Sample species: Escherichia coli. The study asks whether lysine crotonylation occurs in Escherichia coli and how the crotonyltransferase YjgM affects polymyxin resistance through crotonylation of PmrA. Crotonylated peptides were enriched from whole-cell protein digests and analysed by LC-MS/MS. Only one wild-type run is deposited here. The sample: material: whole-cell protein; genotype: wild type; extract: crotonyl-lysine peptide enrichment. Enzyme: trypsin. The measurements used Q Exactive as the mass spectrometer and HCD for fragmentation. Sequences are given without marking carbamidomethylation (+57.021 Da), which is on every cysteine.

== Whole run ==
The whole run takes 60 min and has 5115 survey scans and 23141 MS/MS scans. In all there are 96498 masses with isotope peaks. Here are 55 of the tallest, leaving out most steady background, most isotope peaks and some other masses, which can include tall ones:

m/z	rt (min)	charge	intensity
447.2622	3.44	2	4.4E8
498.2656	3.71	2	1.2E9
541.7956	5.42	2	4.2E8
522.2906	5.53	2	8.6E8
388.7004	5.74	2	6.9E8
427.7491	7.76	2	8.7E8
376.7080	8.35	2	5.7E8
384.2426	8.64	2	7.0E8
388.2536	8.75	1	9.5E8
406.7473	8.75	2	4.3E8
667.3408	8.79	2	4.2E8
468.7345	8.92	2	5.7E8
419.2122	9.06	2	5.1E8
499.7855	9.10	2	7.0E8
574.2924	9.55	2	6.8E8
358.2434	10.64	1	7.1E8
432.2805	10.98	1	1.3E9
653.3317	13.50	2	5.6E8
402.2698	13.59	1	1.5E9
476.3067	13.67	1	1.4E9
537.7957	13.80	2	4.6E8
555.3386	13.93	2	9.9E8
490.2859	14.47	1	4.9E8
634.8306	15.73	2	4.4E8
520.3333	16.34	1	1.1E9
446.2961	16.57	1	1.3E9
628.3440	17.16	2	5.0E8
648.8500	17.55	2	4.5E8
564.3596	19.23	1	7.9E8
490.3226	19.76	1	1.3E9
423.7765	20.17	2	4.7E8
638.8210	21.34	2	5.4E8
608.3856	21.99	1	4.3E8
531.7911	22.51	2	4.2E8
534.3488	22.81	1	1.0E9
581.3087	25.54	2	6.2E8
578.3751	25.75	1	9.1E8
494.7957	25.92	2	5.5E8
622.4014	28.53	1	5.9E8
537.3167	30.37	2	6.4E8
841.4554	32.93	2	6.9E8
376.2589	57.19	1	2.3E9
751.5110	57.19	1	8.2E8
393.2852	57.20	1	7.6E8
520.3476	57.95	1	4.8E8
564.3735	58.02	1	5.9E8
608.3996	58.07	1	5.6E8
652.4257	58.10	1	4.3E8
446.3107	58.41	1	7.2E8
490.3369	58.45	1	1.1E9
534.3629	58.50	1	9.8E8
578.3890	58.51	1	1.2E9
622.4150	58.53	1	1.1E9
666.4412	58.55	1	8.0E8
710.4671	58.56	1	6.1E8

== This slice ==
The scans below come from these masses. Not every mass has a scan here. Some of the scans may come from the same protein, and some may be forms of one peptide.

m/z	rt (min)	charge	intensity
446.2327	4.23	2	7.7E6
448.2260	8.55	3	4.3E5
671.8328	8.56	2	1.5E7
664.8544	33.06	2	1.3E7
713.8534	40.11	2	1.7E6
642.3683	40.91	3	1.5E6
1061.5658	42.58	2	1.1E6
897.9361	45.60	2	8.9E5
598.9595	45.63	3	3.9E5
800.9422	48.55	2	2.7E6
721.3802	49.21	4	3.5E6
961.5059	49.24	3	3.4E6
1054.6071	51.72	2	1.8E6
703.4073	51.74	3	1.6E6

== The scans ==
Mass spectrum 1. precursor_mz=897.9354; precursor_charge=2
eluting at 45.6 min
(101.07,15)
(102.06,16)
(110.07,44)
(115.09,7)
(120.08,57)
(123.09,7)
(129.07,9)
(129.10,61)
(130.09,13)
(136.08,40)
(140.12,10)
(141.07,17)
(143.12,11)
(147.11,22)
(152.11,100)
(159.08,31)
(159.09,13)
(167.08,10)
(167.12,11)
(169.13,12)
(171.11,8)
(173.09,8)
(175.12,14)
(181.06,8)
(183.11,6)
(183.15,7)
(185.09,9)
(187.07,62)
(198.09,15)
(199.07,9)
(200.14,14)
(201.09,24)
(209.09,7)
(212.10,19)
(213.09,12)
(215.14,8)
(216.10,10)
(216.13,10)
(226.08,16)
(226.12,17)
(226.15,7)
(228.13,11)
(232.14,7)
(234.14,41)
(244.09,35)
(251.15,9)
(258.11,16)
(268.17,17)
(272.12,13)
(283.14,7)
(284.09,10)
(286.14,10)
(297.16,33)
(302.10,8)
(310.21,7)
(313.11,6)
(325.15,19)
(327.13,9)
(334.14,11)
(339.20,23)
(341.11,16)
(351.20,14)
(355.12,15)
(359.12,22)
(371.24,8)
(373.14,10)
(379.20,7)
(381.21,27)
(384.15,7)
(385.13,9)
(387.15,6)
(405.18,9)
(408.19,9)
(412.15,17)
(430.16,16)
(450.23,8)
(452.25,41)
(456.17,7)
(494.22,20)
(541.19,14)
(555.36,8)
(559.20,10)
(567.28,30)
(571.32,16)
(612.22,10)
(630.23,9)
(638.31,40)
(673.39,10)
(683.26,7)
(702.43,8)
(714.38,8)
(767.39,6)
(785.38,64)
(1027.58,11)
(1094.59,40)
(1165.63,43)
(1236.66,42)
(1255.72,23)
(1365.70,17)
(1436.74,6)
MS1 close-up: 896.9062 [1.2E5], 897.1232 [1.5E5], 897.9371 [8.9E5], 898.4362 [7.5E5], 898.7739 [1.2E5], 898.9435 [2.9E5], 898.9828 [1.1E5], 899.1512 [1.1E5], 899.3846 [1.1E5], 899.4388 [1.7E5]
Interpreted peaks:
102.06 immonium E
120.08 immonium F
129.10 y1-H2O
130.09 y1-NH3
147.11 y1
159.08 a2
173.09 internal-AE-CO
187.07 b2
201.09 internal-AE
216.10 a3
216.13 y2-H2O
226.08 b3-H2O
234.14 y2
244.09 b3
258.11 internal-ADA
268.17 internal-AK[Crotonyl]
272.12 internal-AEA
284.09 internal-EGD-H2O
302.10 internal-EGD
310.21 internal-K[Crotonyl]L
334.14 internal-FAD
339.20 internal-AAK[Crotonyl]
341.11 b4-H2O
359.12 b4
373.14 internal-EGDA
381.21 y3
387.15 internal-DAEA
405.18 internal-FADA
412.15 b5-H2O
430.16 b5
452.25 y4
541.19 b6-H2O
559.20 b6
567.28 y5
612.22 b7-H2O
630.23 b7
638.31 y6
683.26 b8-H2O
785.38 y7
1094.59 y9
1165.63 y10
1236.66 y11
1365.70 y12
1436.74 y13
Top hit: GEGDAEAAK[Crotonyl]LFADAFSK
Estimated confidence: near certain, 99%
Lower-ranked matches: none in contention
Source protein: Modulator of FtsH protease HflC (hflC, P0ABC5)

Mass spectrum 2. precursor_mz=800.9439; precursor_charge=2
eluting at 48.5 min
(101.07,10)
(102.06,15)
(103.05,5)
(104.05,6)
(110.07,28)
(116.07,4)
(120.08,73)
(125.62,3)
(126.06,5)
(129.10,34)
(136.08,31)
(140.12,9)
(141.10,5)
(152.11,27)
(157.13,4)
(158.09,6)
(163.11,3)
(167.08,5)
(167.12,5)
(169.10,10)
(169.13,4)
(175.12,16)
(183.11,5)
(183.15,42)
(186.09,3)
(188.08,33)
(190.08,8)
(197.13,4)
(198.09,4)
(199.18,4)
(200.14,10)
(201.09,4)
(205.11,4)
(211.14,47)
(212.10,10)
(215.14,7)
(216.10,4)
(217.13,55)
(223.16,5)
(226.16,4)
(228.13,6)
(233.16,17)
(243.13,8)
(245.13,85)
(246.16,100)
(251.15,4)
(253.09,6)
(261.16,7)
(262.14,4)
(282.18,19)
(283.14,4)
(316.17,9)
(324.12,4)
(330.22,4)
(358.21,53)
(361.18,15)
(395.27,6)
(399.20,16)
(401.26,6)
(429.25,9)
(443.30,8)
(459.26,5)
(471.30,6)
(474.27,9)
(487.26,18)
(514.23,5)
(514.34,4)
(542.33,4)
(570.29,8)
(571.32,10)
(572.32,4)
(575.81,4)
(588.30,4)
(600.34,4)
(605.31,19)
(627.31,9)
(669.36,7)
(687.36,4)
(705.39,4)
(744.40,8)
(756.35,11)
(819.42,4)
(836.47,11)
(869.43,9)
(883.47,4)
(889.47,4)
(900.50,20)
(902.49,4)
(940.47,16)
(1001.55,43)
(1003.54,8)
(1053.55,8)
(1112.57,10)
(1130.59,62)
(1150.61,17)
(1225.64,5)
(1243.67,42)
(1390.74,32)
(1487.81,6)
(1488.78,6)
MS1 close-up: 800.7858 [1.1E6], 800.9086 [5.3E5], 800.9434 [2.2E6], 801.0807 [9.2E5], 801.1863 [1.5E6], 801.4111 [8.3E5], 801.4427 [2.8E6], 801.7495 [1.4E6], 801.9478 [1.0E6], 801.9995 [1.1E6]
Interpreted peaks:
102.06 immonium E
104.05 immonium M
120.08 immonium F
158.09 y1-NH3
175.12 y1
183.15 a2
211.14 b2
215.14 internal-IE-CO
217.13 internal-PF-CO
233.16 internal-FI-CO
243.13 internal-IE
245.13 internal-PF
246.16 y2
261.16 internal-FI
330.22 a3
358.21 b3
361.18 y3
443.30 a4
471.30 b4
474.27 y4
487.26 internal-PFIE
600.34 b5
605.31 y5
669.36 b11-H2O(2+)
687.36 y11-NH3(2+)
744.40 y12(2+)
883.47 y7-NH3
900.50 y7
1001.55 y8
1130.59 y9
1243.67 y10
1390.74 y11
1487.81 y12
Top hit: IPFIETVK[Crotonyl]MLDAR
Estimated confidence: near certain, 99%
Lower-ranked matches: none in contention
Source protein: Modulator of FtsH protease HflC (hflC, P0ABC5)

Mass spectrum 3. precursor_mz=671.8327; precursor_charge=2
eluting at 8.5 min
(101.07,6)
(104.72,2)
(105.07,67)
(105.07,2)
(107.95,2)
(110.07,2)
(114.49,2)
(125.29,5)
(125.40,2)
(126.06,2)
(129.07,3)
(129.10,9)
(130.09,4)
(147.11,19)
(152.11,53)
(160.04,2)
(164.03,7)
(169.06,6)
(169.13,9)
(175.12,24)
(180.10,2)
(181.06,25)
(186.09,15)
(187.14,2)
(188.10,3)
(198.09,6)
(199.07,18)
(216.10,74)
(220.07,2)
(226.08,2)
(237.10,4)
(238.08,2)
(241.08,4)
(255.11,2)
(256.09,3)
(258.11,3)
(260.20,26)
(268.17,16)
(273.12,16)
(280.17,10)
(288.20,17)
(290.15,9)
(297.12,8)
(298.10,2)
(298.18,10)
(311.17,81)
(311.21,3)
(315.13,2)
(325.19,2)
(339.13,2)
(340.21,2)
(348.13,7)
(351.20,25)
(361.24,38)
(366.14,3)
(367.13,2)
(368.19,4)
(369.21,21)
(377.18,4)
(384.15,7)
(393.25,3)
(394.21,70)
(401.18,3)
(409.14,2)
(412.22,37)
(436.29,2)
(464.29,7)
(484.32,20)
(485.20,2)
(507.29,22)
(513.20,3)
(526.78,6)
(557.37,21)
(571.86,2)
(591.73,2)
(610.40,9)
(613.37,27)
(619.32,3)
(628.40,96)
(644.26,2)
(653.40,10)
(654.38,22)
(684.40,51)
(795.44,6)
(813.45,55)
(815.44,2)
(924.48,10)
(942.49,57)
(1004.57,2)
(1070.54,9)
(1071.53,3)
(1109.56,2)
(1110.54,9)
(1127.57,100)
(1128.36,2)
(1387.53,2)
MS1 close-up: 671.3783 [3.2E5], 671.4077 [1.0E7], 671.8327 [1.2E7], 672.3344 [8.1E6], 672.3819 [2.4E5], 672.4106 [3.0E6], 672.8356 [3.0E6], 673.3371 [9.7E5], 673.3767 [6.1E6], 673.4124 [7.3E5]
Interpreted peaks:
101.07 immonium Q
175.12 y1
188.10 a2
198.09 b2-H2O
199.07 b2-NH3
216.10 b2
255.11 b3-H2O
256.09 b3-NH3
273.12 b3
288.20 y2
297.12 internal-GQE-H2O
315.13 internal-GQE
384.15 b4-NH3
401.18 b4
484.32 y3
513.20 b5-NH3
526.78 y8-H2O(2+)
613.37 y4
619.32 y10-H2O(2+)
684.40 y5
795.44 y6-H2O
813.45 y6
924.48 y7-H2O
942.49 y7
1070.54 y8
1109.56 y9-H2O
1110.54 y9-NH3
1127.57 y9
Top hit: SQGQEEAEK[Crotonyl]LR
Estimated confidence: near certain, 99%
Lower-ranked matches: none in contention
Source protein: Modulator of FtsH protease HflC (hflC, P0ABC5)

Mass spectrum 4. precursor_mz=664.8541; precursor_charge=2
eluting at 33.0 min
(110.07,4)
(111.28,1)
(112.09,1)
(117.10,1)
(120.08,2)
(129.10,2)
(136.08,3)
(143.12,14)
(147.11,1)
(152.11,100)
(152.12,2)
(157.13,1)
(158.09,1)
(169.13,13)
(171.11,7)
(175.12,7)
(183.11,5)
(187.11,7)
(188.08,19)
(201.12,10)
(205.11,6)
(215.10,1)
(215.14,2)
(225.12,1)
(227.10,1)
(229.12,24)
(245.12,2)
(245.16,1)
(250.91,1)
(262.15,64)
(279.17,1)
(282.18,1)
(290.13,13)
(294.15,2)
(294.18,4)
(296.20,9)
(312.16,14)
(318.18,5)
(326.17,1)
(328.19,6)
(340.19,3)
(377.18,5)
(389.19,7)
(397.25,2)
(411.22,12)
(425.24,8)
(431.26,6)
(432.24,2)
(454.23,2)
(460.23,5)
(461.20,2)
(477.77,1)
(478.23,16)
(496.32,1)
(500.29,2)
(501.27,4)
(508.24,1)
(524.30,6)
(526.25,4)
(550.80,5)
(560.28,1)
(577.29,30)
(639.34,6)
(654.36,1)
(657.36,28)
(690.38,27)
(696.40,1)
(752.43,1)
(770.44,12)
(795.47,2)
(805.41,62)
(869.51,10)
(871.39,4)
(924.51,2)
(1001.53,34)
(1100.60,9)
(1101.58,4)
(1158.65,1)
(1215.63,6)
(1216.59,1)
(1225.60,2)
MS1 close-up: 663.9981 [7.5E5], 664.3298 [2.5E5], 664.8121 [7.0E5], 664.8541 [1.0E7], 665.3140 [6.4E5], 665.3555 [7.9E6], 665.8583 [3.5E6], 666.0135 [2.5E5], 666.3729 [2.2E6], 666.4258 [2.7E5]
Interpreted peaks:
112.09 immonium R-NH3
158.09 y1-NH3
175.12 y1
187.11 internal-DV-CO
201.12 a2
215.10 internal-DV
229.12 b2
245.12 y2-NH3
262.15 y2
296.20 internal-VK[Crotonyl]
312.16 internal-K[Crotonyl]D
328.19 b3
377.18 y3
411.22 internal-DVK[Crotonyl]
425.24 internal-K[Crotonyl]DI
461.20 y4-NH3
478.23 y4
501.27 y8(2+)
524.30 b4
526.25 internal-DVK[Crotonyl]D
550.80 y9(2+)
577.29 y5
639.34 b5
690.38 y6
805.41 y7
1001.53 y8
1100.60 y9
1215.63 y10
Top hit: LDVK[Crotonyl]DIVTDSR
Estimated confidence: near certain, 99%
Lower-ranked matches: none in contention
Source protein: Modulator of FtsH protease HflC (hflC, P0ABC5)

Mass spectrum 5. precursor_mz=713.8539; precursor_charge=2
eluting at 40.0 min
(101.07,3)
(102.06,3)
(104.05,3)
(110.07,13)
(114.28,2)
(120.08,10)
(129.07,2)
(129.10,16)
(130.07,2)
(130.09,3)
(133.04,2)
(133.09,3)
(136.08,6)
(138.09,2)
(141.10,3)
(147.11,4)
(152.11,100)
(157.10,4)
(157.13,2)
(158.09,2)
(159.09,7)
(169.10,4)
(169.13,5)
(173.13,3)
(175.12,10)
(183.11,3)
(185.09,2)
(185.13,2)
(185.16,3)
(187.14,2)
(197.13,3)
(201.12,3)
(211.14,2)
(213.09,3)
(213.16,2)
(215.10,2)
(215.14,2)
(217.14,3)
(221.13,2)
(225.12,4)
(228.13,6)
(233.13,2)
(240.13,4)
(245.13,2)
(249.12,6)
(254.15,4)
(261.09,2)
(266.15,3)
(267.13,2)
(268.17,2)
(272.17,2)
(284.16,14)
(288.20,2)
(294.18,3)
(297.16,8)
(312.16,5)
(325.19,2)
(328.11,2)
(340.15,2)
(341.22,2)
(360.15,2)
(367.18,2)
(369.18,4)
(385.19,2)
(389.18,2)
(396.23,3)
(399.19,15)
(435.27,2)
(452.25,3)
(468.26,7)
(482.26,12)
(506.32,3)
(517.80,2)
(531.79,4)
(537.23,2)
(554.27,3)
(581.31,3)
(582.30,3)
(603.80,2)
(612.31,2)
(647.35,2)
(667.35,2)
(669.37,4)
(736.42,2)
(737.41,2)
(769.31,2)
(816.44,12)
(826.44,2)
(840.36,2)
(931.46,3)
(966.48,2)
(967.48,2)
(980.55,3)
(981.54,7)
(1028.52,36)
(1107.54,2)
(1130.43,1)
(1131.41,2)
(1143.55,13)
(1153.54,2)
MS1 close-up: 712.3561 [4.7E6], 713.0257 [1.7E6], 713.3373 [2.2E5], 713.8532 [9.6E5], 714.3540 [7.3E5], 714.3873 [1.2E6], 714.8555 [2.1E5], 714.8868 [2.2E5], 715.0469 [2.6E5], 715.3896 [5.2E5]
Interpreted peaks:
120.08 immonium F
136.08 immonium Y
158.09 y1-NH3
175.12 y1
266.15 b2-H2O
267.13 b2-NH3
284.16 b2
288.20 y2
328.11 internal-DPD
360.15 internal-PDF
399.19 b3
435.27 y3
669.37 y5
816.44 y6
931.46 y7
1028.52 y8
1143.55 y9
Top hit: SK[Crotonyl]DPDFYAFIR
Estimated confidence: very likely, 90%
Lower-ranked matches: none in contention
Source protein: Modulator of FtsH protease HflC (hflC, P0ABC5)

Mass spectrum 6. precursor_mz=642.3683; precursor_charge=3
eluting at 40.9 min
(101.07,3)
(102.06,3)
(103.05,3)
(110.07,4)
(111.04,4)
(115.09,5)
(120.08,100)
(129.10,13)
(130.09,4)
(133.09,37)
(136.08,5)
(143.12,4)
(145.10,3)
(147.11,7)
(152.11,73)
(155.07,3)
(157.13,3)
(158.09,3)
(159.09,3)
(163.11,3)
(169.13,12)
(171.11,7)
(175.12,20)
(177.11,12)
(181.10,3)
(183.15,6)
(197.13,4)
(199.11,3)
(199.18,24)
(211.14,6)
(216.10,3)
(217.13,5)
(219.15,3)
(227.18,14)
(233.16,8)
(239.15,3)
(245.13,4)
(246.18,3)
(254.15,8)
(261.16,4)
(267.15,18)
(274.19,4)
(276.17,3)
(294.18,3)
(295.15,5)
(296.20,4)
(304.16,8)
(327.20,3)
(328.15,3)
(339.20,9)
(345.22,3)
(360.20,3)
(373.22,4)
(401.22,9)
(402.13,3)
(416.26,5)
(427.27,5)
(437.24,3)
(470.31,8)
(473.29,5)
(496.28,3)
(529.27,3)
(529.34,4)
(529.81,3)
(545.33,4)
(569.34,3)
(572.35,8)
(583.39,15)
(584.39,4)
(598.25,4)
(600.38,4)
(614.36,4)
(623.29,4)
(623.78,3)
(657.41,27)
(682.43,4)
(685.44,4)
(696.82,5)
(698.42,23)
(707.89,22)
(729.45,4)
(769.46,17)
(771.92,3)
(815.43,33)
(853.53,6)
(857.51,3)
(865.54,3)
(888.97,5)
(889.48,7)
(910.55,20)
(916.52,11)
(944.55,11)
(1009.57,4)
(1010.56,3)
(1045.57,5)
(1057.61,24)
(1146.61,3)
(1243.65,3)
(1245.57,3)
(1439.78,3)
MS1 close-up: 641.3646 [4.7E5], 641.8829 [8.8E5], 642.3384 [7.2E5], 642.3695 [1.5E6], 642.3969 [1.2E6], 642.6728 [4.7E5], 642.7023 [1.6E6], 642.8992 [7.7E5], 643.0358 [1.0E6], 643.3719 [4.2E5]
Interpreted peaks:
102.06 immonium E
120.08 immonium F
158.09 y1-NH3
175.12 y1
183.15 a2
211.14 b2
274.19 y2
294.18 internal-PVP
328.15 internal-PTE
373.22 internal-PFK
470.31 y3
496.28 b9-H2O(2+)
569.34 internal-PFKPV
583.39 y4
682.43 b6
698.42 y5
769.46 y6
916.52 y7
1009.57 b9
1045.57 y8
1146.61 y9
1439.78 y12
Top hit: LPFKPVPTEFADLK[Crotonyl]VR
Estimated confidence: near certain, 99%
Lower-ranked matches: none in contention
Source protein: D-serine transporter DsdX (dsdX, P08555)

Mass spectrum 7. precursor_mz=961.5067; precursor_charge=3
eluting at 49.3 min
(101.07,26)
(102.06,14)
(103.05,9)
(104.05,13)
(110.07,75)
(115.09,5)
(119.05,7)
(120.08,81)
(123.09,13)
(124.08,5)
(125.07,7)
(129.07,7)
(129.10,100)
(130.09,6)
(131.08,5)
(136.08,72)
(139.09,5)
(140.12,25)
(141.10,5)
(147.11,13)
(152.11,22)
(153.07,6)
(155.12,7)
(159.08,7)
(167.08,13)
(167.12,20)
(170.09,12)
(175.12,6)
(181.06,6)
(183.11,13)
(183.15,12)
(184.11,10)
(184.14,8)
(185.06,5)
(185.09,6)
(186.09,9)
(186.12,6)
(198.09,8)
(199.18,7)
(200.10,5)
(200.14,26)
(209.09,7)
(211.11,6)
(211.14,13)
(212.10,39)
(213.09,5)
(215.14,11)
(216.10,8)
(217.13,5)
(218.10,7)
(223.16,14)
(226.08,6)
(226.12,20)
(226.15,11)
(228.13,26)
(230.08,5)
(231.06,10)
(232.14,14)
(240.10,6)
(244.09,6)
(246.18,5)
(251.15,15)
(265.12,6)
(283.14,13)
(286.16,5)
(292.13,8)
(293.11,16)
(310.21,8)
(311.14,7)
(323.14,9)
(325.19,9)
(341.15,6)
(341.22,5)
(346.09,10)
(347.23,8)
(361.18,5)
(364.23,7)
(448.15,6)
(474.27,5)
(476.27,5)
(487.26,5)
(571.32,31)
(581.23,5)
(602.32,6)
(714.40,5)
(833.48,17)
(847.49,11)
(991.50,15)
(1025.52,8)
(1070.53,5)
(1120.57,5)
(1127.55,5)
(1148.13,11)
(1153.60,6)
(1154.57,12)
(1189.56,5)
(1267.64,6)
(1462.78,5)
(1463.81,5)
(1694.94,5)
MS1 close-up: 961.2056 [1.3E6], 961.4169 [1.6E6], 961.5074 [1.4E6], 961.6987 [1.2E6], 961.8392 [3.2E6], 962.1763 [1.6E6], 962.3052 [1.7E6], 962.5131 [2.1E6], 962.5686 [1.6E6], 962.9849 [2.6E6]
Interpreted peaks:
102.06 immonium E
110.07 immonium H
120.08 immonium F
129.10 y1-H2O
130.09 y1-NH3
136.08 immonium Y
147.11 y1
231.06 b2
246.18 y2
310.21 internal-PLV
346.09 b3
347.23 y3
476.27 y4
487.26 internal-PFIE
602.32 internal-PLVYE
833.48 y7
847.49 y14(2+)
1025.52 b17(2+)
Top hit: DDDNKPLVYEPGLHFK[Crotonyl]IPFIETVK
Estimated confidence: likely, 80%
Lower-ranked matches: DDDNK[Crotonyl]PLVYEPGLHFKIPFIETVK (long shot, 5%)
Source protein: Modulator of FtsH protease HflC (hflC, P0ABC5)

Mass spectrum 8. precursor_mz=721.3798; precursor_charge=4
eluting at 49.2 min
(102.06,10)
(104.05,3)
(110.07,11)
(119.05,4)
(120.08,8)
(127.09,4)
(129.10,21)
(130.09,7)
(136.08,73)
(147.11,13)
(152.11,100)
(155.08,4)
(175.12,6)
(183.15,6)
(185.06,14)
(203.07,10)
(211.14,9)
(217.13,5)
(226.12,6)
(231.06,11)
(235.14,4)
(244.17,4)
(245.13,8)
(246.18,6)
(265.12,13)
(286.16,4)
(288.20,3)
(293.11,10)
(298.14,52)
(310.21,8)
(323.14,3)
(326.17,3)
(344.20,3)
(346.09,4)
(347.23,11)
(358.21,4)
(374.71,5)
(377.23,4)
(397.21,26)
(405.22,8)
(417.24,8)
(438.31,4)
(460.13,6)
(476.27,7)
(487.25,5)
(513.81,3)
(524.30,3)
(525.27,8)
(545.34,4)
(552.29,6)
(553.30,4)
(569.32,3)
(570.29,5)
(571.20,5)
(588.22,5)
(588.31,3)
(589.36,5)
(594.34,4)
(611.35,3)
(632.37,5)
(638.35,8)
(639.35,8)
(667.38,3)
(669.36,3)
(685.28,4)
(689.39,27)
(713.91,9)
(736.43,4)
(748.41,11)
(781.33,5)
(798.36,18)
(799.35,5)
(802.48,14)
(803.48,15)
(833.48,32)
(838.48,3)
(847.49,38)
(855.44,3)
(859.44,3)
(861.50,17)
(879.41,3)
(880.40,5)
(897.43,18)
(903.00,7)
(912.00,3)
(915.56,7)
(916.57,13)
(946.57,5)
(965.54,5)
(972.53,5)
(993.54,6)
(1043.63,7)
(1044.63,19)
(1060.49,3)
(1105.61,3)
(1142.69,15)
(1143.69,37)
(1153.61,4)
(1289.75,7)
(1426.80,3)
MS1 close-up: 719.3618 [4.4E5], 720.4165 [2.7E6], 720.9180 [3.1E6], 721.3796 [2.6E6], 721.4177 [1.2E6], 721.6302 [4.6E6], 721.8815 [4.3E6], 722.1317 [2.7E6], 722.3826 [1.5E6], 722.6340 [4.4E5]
Interpreted peaks:
102.06 immonium E
110.07 immonium H
120.08 immonium F
129.10 y1-H2O
130.09 y1-NH3
136.08 immonium Y
147.11 y1
203.07 a2
231.06 b2
246.18 y2
310.21 internal-PLV
346.09 b3
347.23 y3
358.21 internal-IPF
397.21 internal-EPGL
405.22 internal-PGLH
417.24 y7(2+)
438.31 internal-KPLV
460.13 b4
476.27 y4
487.25 internal-PFIE
571.20 b5-NH3
588.22 b5
588.31 internal-PFIET
594.34 internal-LHFK[Crotonyl]
685.28 b6
713.91 y11(2+)
736.43 y6
748.41 internal-PGLHFK[Crotonyl]
781.33 b7-NH3
798.36 b7
833.48 y7
838.48 y14-H2O(2+)
847.49 y14(2+)
880.40 b8-NH3
897.43 b8
903.00 y15-H2O(2+)
946.57 y8
993.54 y16(2+)
1060.49 b9
1142.69 y9
1289.75 y10
1426.80 y11
Top hit: DDDNKPLVYEPGLHFK[Crotonyl]IPFIETVK
Estimated confidence: near certain, 99%
Lower-ranked matches: none in contention
Source protein: Modulator of FtsH protease HflC (hflC, P0ABC5)

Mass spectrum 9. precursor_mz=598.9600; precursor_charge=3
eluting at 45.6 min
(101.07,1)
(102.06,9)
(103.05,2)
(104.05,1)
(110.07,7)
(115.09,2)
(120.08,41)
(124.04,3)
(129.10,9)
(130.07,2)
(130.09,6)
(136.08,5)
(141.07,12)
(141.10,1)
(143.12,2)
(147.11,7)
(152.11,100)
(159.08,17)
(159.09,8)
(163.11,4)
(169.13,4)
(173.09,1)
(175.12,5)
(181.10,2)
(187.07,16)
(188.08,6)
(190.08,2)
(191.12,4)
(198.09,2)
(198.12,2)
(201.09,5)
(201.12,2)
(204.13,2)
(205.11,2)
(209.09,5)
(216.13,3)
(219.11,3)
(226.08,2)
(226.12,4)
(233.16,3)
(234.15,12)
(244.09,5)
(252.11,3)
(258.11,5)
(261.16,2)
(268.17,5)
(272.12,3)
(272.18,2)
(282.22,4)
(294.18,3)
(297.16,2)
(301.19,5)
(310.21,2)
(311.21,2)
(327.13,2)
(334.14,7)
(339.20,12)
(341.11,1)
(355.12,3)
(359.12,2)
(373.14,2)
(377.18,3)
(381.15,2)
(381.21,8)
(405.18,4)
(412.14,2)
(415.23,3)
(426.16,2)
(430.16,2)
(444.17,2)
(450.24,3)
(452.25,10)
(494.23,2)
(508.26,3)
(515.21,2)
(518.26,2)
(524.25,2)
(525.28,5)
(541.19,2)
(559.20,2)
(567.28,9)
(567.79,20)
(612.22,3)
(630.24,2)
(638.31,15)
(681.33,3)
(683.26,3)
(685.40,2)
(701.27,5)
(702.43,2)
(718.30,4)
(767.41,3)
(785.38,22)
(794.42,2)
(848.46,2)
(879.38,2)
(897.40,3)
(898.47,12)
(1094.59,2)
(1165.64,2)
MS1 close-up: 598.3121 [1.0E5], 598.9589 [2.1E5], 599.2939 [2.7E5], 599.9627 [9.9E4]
The same neutral mass as scan 1, at another charge and at about the same time. Shared peaks include that scan's y2, y3, y4, y5, y6, y7, y9 and y10.
Interpreted peaks:
102.06 immonium E
120.08 immonium F
129.10 y1-H2O
130.09 y1-NH3
147.11 y1
159.08 a2
187.07 b2
216.13 y2-H2O
226.08 b3-H2O
234.15 y2
244.09 b3
258.11 internal-ADA
272.12 internal-AEA
334.14 internal-FAD
339.20 internal-AAK[Crotonyl]
341.11 b4-H2O
359.12 b4
373.14 internal-EGDA
381.21 y3
405.18 internal-FADA
412.14 b5-H2O
430.16 b5
452.25 y4
541.19 b6-H2O
559.20 b6
567.28 y5
612.22 b7-H2O
630.24 b7
638.31 y6
701.27 b8
785.38 y7
897.40 b9
898.47 y8
1094.59 y9
1165.64 y10
Top hit: GEGDAEAAK[Crotonyl]LFADAFSK
Estimated confidence: very likely, 90%
Lower-ranked matches: none in contention
Source protein: Modulator of FtsH protease HflC (hflC, P0ABC5)

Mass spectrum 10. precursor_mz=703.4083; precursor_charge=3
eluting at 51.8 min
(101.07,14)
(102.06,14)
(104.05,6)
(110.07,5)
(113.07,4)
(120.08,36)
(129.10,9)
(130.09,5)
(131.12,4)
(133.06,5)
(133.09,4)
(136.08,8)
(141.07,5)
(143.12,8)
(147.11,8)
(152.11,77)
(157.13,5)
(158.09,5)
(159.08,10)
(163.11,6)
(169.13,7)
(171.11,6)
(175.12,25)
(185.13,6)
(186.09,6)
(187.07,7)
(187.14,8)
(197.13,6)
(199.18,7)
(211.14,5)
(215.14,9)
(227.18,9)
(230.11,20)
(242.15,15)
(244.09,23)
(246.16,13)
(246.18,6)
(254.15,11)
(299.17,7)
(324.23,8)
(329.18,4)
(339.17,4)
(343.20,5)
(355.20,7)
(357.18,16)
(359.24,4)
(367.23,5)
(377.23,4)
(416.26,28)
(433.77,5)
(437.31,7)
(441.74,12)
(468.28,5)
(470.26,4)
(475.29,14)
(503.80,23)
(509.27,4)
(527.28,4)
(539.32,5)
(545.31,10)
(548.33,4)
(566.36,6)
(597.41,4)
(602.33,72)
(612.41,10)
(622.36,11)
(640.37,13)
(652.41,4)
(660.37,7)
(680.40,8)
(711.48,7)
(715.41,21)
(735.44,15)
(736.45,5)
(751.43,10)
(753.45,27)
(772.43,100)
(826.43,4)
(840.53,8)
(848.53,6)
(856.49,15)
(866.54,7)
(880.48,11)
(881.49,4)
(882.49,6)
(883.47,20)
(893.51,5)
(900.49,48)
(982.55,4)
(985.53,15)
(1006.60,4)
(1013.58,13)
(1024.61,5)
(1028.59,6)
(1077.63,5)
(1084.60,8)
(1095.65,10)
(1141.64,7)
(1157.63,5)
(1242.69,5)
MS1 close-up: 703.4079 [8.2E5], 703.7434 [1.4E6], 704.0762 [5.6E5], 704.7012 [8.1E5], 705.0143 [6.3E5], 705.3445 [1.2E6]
Interpreted peaks:
101.07 immonium Q
102.06 immonium E
141.07 internal-TG-H2O
143.12 internal-GI-CO
157.13 internal-AL-CO
158.09 y1-NH3
159.08 internal-TG
171.11 internal-GI
175.12 y1
185.13 internal-AL
186.09 internal-QG
187.07 internal-GE
187.14 a2
197.13 b2-H2O
199.18 internal-LI-CO
215.14 b2
227.18 internal-LI
230.11 internal-TGA
242.15 internal-LQ
244.09 internal-GEG
246.16 y2
254.15 b3-H2O
299.17 internal-LQG
343.20 internal-ITGA
355.20 internal-TGK[Crotonyl]
357.18 internal-GIGE
359.24 y3
377.23 b7(2+)
416.26 y4
433.77 b8(2+)
441.74 y9-H2O(2+)
468.28 b4
475.29 b9-H2O(2+)
503.80 b10-H2O(2+)
539.32 b11-H2O(2+)
545.31 y5
548.33 b11(2+)
602.33 y6
622.36 b6-H2O
640.37 b6
715.41 y7
735.44 b7-H2O
753.45 b7
772.43 y8
848.53 b8-H2O
866.54 b8
882.49 y9-H2O
883.47 y9-NH3
900.49 y9
1006.60 b10-H2O
1013.58 y10
1024.61 b10
1077.63 b11-H2O
1095.65 b11
1141.64 y12
1242.69 y13
Top hit: LTGK[Crotonyl]TALITGALQGIGEGIAR
Estimated confidence: near certain, 99%
Lower-ranked matches: none in contention
Source protein: Oxidoreductase UcpA (ucpA, Q8XBJ4)

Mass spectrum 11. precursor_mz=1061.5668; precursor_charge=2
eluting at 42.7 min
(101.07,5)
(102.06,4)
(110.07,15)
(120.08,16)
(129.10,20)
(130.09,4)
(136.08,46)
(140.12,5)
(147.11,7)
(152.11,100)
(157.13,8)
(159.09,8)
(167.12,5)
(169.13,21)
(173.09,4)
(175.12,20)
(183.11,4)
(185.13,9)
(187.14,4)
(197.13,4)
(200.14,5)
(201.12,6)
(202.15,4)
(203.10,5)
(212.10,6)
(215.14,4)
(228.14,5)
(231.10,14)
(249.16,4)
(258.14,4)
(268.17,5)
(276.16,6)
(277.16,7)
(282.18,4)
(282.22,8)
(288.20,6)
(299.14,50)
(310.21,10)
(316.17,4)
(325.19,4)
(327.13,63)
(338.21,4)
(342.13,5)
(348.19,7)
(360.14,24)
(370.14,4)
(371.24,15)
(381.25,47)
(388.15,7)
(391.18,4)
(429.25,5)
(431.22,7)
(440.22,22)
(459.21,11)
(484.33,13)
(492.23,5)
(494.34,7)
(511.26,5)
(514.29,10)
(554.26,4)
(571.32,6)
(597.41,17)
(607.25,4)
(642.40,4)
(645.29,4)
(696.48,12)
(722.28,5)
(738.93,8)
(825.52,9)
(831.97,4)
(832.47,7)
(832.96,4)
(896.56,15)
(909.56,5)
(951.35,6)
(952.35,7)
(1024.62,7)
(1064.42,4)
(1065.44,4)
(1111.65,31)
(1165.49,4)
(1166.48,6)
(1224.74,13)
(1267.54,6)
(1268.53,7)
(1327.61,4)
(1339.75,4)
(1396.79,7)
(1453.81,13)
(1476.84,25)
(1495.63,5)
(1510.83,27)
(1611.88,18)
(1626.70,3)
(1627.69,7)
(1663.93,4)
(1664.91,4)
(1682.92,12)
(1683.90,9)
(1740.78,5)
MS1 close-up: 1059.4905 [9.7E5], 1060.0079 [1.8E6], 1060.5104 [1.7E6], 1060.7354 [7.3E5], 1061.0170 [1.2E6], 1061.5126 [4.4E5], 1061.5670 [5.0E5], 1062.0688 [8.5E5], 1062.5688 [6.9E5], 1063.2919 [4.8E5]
Interpreted peaks:
101.07 immonium Q
102.06 immonium E
136.08 immonium Y
175.12 y1
299.14 a2
327.13 b2
348.19 internal-YLA
371.24 y2
440.22 b3
484.33 y3
511.26 b4
597.41 y4
696.48 y5
825.52 y6
832.96 y16-H2O(2+)
896.56 y7
1024.62 y8
1111.65 y9
1224.74 y10
1339.75 y11
1396.79 y12
1453.81 y13
1510.83 y14
1611.88 y15
1664.91 y16-H2O
1682.92 y16
Top hit: YYLATGGGDISQAEVLLK[Crotonyl]R
Estimated confidence: near certain, 99%
Lower-ranked matches: none in contention
Source protein: Modulator of FtsH protease HflC (hflC, P0ABC5)

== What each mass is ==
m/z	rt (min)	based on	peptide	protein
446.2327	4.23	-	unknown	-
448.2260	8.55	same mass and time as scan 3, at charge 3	SQGQEEAEK[Crotonyl]LR	hflC
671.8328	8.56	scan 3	SQGQEEAEK[Crotonyl]LR	hflC
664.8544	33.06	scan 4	LDVK[Crotonyl]DIVTDSR	hflC
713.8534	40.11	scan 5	SK[Crotonyl]DPDFYAFIR	hflC
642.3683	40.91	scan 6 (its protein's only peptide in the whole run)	LPFKPVPTEFADLK[Crotonyl]VR	dsdX (rests on one peptide)
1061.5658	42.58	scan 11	YYLATGGGDISQAEVLLK[Crotonyl]R	hflC
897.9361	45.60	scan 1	GEGDAEAAK[Crotonyl]LFADAFSK	hflC
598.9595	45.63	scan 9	GEGDAEAAK[Crotonyl]LFADAFSK	hflC
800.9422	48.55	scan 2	IPFIETVK[Crotonyl]MLDAR	hflC
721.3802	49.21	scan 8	DDDNKPLVYEPGLHFK[Crotonyl]IPFIETVK	hflC
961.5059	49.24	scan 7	DDDNKPLVYEPGLHFK[Crotonyl]IPFIETVK (site uncertain)	hflC
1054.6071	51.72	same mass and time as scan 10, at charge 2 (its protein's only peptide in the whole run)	LTGK[Crotonyl]TALITGALQGIGEGIAR	ucpA (rests on one peptide)
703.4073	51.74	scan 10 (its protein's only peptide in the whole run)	LTGK[Crotonyl]TALITGALQGIGEGIAR	ucpA (rests on one peptide)

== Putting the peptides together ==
- Scans 1, 2, 3, 4, 5, 7, 8, 9 and 11: 7 peptides of Modulator of FtsH protease HflC (hflC, P0ABC5). These scans cover residues 40-68, 103-121, 134-144, 240-250 and 273-298 of its 334 residues.